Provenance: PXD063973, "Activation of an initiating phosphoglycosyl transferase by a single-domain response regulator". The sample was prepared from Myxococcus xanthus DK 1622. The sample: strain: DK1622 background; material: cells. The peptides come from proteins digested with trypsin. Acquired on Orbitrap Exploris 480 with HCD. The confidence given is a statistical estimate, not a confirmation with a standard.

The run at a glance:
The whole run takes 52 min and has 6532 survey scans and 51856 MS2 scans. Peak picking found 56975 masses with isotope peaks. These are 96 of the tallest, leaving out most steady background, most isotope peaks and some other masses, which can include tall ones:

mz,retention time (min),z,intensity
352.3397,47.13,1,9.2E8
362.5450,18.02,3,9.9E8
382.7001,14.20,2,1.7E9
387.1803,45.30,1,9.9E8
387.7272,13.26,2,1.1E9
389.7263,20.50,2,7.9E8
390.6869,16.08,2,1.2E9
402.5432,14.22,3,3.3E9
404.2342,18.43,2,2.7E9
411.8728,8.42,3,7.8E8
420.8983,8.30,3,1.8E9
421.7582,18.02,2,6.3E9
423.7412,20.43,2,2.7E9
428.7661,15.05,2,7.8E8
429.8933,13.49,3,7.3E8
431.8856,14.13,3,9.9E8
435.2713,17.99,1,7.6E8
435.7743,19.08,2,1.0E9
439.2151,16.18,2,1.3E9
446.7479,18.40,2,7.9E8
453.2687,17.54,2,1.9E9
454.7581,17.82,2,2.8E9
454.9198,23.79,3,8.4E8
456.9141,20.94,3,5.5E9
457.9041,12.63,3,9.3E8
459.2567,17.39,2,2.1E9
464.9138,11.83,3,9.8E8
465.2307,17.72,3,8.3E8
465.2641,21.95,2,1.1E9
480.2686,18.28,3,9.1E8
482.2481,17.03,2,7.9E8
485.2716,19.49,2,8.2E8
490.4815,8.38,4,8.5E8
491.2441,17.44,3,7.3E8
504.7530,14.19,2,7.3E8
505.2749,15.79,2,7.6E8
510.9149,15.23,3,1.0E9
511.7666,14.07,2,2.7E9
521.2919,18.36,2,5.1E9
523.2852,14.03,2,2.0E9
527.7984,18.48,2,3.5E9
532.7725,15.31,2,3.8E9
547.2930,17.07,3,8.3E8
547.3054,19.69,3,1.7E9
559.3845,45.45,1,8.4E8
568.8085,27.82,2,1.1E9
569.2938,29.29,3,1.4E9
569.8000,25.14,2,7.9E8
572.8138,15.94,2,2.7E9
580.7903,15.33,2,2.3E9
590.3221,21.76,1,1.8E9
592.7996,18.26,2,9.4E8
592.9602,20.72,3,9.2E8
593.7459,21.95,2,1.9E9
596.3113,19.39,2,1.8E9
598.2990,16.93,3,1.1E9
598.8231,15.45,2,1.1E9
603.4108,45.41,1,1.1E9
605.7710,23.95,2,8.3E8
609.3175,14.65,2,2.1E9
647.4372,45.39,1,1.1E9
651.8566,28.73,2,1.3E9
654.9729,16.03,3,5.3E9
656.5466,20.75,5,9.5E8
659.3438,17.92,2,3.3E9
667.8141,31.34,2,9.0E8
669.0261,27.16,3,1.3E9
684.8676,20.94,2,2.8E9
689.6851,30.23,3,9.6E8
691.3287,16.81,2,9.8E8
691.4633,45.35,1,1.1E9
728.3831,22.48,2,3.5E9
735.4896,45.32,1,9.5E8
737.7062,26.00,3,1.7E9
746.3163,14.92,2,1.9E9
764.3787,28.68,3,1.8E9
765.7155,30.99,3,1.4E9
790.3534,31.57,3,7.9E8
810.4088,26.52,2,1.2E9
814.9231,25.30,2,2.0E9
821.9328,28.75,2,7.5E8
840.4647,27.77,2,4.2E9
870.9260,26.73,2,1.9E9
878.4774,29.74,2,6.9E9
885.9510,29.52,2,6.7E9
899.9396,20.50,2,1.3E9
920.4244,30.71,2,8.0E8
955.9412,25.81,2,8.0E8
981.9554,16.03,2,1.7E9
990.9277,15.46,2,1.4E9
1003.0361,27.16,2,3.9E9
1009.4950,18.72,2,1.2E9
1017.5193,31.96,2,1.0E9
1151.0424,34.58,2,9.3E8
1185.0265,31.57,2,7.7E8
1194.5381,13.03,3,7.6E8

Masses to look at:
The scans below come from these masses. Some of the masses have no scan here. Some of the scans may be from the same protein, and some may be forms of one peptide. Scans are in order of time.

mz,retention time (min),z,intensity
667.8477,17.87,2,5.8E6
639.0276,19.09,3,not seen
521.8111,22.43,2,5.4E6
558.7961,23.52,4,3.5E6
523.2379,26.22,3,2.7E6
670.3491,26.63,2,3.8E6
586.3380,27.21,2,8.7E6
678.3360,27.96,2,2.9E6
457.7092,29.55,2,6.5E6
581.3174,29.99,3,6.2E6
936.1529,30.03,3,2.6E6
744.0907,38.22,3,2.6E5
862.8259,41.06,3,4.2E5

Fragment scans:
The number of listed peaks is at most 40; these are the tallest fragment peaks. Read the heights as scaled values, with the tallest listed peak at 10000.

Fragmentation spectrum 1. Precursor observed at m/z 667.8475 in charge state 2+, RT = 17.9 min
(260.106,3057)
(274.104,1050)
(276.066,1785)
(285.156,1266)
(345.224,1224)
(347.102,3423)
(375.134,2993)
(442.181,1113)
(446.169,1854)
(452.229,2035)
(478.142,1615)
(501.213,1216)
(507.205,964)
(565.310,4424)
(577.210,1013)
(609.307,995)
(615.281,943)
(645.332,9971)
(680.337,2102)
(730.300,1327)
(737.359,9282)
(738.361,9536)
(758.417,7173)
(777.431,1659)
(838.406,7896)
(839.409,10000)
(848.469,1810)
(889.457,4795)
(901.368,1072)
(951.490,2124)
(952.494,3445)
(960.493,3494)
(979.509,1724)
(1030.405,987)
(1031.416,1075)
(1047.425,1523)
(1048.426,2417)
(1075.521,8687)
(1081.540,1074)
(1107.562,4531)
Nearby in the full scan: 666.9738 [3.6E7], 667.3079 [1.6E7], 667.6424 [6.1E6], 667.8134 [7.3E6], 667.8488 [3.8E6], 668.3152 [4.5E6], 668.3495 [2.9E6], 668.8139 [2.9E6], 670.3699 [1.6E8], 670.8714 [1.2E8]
Ions assigned:
  777.431 y7
  848.469 y8
  979.509 y9
  1107.562 y11
  285.156 b3
Best match: VQGAMAGQQVAFK, probability 90%
Source protein: Lipoprotein (MXAN_5315, Q1D1K7)
Probably co-isolated: DEKNQDSTELTGDINYR [z=3] - y3 452.229, y4 565.310, y5 680.337, b6 730.300, y6 737.359, y7 838.406, y8 951.490, b9 1047.425

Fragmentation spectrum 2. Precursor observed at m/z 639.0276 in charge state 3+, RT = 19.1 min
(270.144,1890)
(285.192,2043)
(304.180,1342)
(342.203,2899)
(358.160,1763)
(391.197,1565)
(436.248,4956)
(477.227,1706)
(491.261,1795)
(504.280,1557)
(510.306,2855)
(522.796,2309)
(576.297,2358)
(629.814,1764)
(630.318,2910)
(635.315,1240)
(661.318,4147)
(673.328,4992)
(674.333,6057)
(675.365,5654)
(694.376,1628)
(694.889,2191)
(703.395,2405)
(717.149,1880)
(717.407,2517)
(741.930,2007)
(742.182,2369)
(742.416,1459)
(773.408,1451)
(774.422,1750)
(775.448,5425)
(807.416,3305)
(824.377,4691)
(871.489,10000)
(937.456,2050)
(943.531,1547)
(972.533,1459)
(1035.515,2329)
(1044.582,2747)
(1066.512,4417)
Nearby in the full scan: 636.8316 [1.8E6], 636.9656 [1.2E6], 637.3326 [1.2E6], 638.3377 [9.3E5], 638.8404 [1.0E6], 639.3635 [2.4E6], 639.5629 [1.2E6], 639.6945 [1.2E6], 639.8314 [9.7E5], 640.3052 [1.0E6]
Ions assigned:
  477.227 y4
  576.297 y5
  675.365 y6
  774.422 y7
  871.489 y8
  436.248 y8 2+
  972.533 y9
  703.395 y14 2+
  285.192 b3
  510.306 b6
  304.180 b7 2+
  775.448 b9
  943.531 b11
  1044.582 b12
  522.796 b12 2+
  694.376 y14-H2O 2+
  807.416 y17-NH3 2+
  270.144 int(PAT)
  491.261 int(PGAPPA)
Best match: GKVPGAPPAPATPVVVDQSK, probability 99%
Source protein: Lipoprotein (MXAN_5315, Q1D1K7)

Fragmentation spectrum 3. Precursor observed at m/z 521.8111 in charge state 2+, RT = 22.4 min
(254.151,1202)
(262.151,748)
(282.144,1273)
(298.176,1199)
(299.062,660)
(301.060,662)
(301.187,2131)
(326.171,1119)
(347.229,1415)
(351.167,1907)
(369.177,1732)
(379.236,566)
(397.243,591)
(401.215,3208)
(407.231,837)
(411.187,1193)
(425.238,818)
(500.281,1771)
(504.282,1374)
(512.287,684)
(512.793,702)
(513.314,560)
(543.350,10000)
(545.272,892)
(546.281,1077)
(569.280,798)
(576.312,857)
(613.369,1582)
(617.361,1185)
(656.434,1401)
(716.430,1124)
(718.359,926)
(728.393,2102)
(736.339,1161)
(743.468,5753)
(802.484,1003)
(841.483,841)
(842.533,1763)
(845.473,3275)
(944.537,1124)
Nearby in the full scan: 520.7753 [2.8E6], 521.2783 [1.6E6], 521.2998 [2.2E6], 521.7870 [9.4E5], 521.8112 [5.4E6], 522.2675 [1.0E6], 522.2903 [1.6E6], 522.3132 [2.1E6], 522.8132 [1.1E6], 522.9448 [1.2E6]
Ions assigned:
  347.229 y3
  543.350 y5
  656.434 y6
  743.468 y7
  842.533 y8
  282.144 b3-H2O
  369.177 b4-H2O
  298.176 int(SIP)
  397.243 int(VSIP)
Best match: EAVSIPVTVK, probability 99%
Source protein: tRNA-dihydrouridine(20/20a) synthase (dusA, Q1DA19)

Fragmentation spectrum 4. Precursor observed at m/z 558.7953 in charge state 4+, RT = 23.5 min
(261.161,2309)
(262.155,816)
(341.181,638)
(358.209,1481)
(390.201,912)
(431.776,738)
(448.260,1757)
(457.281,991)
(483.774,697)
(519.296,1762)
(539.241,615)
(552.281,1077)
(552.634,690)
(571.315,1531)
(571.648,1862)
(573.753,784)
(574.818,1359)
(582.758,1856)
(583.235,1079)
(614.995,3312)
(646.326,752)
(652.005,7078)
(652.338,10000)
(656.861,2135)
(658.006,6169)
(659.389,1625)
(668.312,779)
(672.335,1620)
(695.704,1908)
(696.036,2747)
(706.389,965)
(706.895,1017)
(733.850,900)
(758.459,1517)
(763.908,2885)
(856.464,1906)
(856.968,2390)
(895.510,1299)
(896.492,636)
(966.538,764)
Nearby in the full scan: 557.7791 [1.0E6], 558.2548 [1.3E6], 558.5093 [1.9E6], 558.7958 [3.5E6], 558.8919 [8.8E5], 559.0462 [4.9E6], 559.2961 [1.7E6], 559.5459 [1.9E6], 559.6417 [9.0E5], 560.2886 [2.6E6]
Ions assigned:
  659.389 y5
  758.459 y6
  895.510 y7
  448.260 y7 2+
  966.538 y8
  483.774 y8 2+
  519.296 y9 2+
  656.861 y11 2+
  706.389 y12 2+
  763.908 y13 2+
  856.464 y15 2+
  571.315 y15 3+
  614.995 y16 3+
  658.006 y17 3+
  695.704 y18 3+
  261.161 b2
  390.201 b3
  574.818 y10-NH3 2+
  571.648 y15 3+ M+1
  696.036 y18 3+ M+1
  706.895 y12 2+ M+1
  856.968 y15 2+ M+1
Best match: FIEMGKDVFQAAHVNELKR, probability 99%
Source protein: DUF676 domain-containing protein (MXAN_6207, Q1CZ35)

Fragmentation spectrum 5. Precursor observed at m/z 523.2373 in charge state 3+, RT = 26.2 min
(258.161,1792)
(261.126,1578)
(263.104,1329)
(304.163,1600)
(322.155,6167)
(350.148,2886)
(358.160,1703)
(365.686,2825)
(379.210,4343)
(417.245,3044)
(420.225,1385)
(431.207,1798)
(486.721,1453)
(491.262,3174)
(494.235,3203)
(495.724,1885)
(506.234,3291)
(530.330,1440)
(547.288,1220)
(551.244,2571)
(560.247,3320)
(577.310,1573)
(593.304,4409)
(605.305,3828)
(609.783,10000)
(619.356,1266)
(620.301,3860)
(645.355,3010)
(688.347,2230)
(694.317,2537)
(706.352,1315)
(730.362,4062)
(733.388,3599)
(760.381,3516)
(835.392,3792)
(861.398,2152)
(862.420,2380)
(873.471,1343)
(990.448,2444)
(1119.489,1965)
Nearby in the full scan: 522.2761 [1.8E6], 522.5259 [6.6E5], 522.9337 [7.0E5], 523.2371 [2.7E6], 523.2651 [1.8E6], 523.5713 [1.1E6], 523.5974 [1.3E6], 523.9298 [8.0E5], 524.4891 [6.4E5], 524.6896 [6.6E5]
Ions assigned:
  379.210 y3
  494.235 y4
  593.304 y5
  730.362 y6
  365.686 y6 2+
  861.398 y7
  431.207 y7 2+
  990.448 y8
  495.724 y8 2+
  1119.489 y9
  560.247 y9 2+
  609.783 y10 2+
  350.148 b2
  486.721 y8-H2O 2+
  551.244 y9-H2O 2+
  694.317 y11-NH3 2+
  322.155 a2
  358.160 int(VEE)
Best match: YWVEEMHVDGFR, probability 99%
Source protein: Glycogen debranching enzyme GlgX (glgX, Q1DC37)
Probably co-isolated: AKFEAM(ox)IDDLIER [z=3] - y2 304.163, y3 417.245, y4 530.330, b5 547.288, y5 645.355, y6 760.381, y7 873.471

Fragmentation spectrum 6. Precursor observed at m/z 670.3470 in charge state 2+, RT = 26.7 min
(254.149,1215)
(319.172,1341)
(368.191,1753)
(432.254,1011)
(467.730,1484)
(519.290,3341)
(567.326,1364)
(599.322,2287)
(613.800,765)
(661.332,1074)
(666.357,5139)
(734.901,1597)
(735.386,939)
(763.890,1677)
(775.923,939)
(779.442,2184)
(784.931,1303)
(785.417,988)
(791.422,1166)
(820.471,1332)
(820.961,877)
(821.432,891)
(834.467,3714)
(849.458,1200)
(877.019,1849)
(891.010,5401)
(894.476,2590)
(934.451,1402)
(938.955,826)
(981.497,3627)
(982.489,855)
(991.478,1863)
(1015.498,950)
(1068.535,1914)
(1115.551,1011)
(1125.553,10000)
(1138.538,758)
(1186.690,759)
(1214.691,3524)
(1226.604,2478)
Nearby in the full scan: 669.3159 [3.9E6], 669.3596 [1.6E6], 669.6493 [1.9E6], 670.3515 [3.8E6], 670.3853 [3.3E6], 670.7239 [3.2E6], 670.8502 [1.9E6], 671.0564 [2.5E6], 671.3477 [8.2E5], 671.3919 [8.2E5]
Ions assigned:
  319.172 y3
  432.254 y4
  519.290 y5
  666.357 y6
  779.442 y7
  894.476 y8
  981.497 y9
  1068.535 y10
  1125.553 y11
  1226.604 y12
  613.800 y12 2+
  254.149 b3-H2O
  661.332 parent-H2O 2+
Best match: LTGSSDLFSLSGR, probability 99%
Source protein: Glycogen debranching enzyme GlgX (glgX, Q1DC37)

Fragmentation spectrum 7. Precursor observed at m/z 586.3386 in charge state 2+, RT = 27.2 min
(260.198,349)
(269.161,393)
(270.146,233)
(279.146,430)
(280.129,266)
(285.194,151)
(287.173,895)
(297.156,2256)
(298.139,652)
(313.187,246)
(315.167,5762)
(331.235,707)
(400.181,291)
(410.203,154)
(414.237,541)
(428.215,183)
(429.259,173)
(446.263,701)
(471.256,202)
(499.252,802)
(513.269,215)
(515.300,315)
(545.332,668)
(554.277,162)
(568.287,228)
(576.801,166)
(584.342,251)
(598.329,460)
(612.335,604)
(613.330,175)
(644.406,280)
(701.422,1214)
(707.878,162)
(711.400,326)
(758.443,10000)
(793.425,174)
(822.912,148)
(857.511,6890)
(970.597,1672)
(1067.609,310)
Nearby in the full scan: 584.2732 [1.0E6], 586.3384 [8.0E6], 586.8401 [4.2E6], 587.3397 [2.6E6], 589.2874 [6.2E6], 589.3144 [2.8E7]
Ions assigned:
  260.198 y2
  331.235 y3
  446.263 y4
  545.332 y5
  644.406 y6
  701.422 y7
  758.443 y8
  857.511 y9
  429.259 y9 2+
  970.597 y10
  315.167 b3
  414.237 b4
  471.256 b5
  297.156 b3-H2O
  298.139 b3-NH3
  287.173 a3
  313.187 int(VGGV)
Best match: NSLVGGVVDAIK, probability 99%
Source protein: DUF676 domain-containing protein (MXAN_6207, Q1CZ35)

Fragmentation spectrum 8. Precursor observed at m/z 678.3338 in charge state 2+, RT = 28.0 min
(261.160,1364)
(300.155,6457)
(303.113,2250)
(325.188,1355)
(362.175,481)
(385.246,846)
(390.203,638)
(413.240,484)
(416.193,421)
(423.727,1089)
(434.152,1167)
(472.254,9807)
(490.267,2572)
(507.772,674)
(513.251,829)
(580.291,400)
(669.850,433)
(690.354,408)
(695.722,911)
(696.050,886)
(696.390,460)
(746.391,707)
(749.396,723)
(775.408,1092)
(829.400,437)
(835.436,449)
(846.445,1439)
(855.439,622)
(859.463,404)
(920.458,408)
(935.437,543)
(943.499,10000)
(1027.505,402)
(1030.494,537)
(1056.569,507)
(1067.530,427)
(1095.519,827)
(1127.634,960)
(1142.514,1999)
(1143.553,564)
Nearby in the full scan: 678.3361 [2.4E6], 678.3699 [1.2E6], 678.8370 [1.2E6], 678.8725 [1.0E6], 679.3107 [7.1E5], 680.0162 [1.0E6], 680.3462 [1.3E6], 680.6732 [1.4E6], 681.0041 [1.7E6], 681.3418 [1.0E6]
Ions assigned:
  835.436 y8
  1095.519 y10
  261.160 b2
  390.203 b3
  920.458 b8
  1067.530 b9
Best match: FIEMGKDVFQAA, probability 75%
Source protein: DUF676 domain-containing protein (MXAN_6207, Q1CZ35), if the peptide is right

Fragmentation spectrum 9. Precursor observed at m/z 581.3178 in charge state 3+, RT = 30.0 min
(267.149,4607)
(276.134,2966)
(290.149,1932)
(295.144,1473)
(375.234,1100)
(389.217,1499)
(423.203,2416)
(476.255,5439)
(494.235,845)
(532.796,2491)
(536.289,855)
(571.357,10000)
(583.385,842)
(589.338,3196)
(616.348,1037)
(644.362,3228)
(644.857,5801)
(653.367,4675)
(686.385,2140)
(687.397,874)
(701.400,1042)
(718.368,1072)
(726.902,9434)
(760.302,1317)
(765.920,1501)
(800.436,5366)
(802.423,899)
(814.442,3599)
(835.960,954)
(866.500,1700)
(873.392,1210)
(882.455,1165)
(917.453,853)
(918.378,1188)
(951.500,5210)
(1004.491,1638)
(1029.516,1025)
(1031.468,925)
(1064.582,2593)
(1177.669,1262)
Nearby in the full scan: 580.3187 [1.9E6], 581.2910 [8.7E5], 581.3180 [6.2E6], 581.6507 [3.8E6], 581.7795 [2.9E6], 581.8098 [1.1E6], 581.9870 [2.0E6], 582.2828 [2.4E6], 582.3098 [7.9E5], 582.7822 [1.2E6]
Ions assigned:
  375.234 y3
  571.357 y5
  686.385 y6
  814.442 y7
  951.500 y8
  476.255 y8 2+
  1064.582 y9
  532.796 y9 2+
  1177.669 y10
  589.338 y10 2+
  653.367 y11 2+
  726.902 y12 2+
  800.436 y13 2+
  835.960 y14 2+
  290.149 b3
  644.362 y11-H2O 2+
  644.857 y11-NH3 2+
  267.149 int(FF-CO)
  276.134 int(FQ)
  295.144 int(FF)
  389.217 int(FQI)
  423.203 int(FFQ)
  494.235 int(IHQD)
  536.289 int(FFQI)
Best match: AAFFQIIHQDPVLSR, probability 99%
Source protein: Glycogen debranching enzyme GlgX (glgX, Q1DC37)

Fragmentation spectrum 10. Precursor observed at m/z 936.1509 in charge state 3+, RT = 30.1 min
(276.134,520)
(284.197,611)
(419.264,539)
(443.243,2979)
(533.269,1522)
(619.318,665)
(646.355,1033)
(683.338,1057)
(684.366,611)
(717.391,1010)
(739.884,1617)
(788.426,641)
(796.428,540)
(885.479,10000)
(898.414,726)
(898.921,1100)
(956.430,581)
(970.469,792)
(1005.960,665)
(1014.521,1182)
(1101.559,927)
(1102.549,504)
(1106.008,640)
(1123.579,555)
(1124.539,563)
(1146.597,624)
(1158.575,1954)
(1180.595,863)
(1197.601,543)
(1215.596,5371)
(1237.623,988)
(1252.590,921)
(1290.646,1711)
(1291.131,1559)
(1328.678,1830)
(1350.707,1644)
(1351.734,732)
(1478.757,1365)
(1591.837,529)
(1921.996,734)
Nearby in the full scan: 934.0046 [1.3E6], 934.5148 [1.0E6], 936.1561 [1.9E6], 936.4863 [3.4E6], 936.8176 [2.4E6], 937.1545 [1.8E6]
Ions assigned:
  533.269 y5
  646.355 y6
  717.391 y7
  788.426 y8
  885.479 y9
  443.243 y9 2+
  1014.521 y10
  1101.559 y11
  1158.575 y12
  1215.596 y13
  1328.678 y14
  1180.595 y24 2+
  1290.646 y26 2+
  284.197 b3
  970.469 b9
  1237.623 b12
  619.318 b12 2+
  1350.707 b13
  1478.757 b14
  739.884 b14 2+
  1591.837 b15
  796.428 b15 2+
Best match: LLGYDAAEHPVALQLGGSEPAALAESAR, probability 99%
Source protein: tRNA-dihydrouridine(20/20a) synthase (dusA, Q1DA19)

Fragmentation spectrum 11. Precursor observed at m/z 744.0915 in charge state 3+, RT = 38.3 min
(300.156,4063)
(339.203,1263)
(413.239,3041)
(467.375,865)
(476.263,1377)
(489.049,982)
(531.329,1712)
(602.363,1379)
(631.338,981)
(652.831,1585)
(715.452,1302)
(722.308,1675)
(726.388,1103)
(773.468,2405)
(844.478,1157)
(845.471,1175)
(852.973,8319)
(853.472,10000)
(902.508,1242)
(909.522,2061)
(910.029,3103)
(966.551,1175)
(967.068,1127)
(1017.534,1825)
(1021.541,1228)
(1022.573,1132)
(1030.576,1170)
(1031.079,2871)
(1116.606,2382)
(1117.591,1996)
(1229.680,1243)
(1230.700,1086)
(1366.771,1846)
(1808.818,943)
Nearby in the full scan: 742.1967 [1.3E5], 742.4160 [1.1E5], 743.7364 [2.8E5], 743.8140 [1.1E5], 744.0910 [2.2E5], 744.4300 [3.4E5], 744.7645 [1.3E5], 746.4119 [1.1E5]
Ions assigned:
  773.468 y6
  902.508 y7
  1017.534 y8
  1116.606 y9
  1229.680 y10
  852.973 y14 2+
  909.522 y15 2+
  1030.576 y17 2+
  300.156 b3
  413.239 b4
  339.203 int(PIQ)
  476.263 int(PIQH)
  853.472 y14 2+ M+1
  910.029 y15 2+ M+1
Best match: AVELLPIQHIVDEPFLIQR, probability 99%
Source protein: Glycogen debranching enzyme GlgX (glgX, Q1DC37)

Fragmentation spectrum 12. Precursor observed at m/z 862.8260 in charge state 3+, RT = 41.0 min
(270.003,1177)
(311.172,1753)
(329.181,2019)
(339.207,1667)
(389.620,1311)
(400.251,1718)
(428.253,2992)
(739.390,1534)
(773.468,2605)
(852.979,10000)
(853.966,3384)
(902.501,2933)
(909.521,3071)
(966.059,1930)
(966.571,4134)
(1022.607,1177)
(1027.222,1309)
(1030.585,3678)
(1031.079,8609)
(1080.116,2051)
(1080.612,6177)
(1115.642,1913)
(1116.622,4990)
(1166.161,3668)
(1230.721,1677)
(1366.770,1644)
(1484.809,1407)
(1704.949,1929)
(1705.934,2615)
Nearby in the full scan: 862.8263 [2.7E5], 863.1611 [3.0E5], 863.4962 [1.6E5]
Compared with scan 11, the neutral mass is about 356.20 Da heavier. The peaks in common include scan 11's y6, y14 2+, y15 2+ and y17 2+.
Ions assigned:
  773.468 y6
  1704.949 y14
  852.979 y14 2+
  909.521 y15 2+
  966.059 y16 2+
  1030.585 y17 2+
  1080.116 y18 2+
  1115.642 y19 2+
  1166.161 y20 2+
  428.253 b5
  739.390 y12-NH3 2+
  339.207 b4-H2O
  329.181 int(GVTA)
  1031.079 y17 2+ M+1
Best match: VGVTAVELLPIQHIVDEPFLIQR, probability 99%
Source protein: Glycogen debranching enzyme GlgX (glgX, Q1DC37)

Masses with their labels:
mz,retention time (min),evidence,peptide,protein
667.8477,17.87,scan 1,VQGAMAGQQVAFK,Lipoprotein (Q1D1K7)
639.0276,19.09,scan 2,GKVPGAPPAPATPVVVDQSK,Lipoprotein (Q1D1K7)
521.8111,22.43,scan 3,EAVSIPVTVK,dusA
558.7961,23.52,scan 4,FIEMGKDVFQAAHVNELKR,DUF676 domain-containing protein (Q1CZ35)
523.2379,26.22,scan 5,YWVEEMHVDGFR,glgX
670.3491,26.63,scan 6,LTGSSDLFSLSGR,glgX
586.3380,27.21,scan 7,NSLVGGVVDAIK,DUF676 domain-containing protein (Q1CZ35)
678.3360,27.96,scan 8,FIEMGKDVFQAA (uncertain),"DUF676 domain-containing protein (Q1CZ35), if the peptide is right"
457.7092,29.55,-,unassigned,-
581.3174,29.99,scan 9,AAFFQIIHQDPVLSR,glgX
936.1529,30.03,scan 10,LLGYDAAEHPVALQLGGSEPAALAESAR,dusA
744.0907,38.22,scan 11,AVELLPIQHIVDEPFLIQR,glgX
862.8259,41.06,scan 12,VGVTAVELLPIQHIVDEPFLIQR,glgX

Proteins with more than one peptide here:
- Scans 1 and 2: 2 peptides of Lipoprotein (MXAN_5315, Q1D1K7). These scans cover residues 145-164 and 171-183 of its 304 residues.
- Scans 3 and 10: 2 peptides of tRNA-dihydrouridine(20/20a) synthase (dusA, Q1DA19). These scans cover residues 53-80 and 126-135 of its 332 residues.
- Scans 4 and 7: 2 peptides of DUF676 domain-containing protein (MXAN_6207, Q1CZ35). These scans cover residues 41-52 and 61-79 of its 331 residues. Scan 8 may belong here too.
- Scans 5, 6, 9, 11 and 12: 5 peptides of Glycogen debranching enzyme GlgX (glgX, Q1DC37). These scans cover residues 204-226, 340-351, 369-383 and 436-448 of its 713 residues.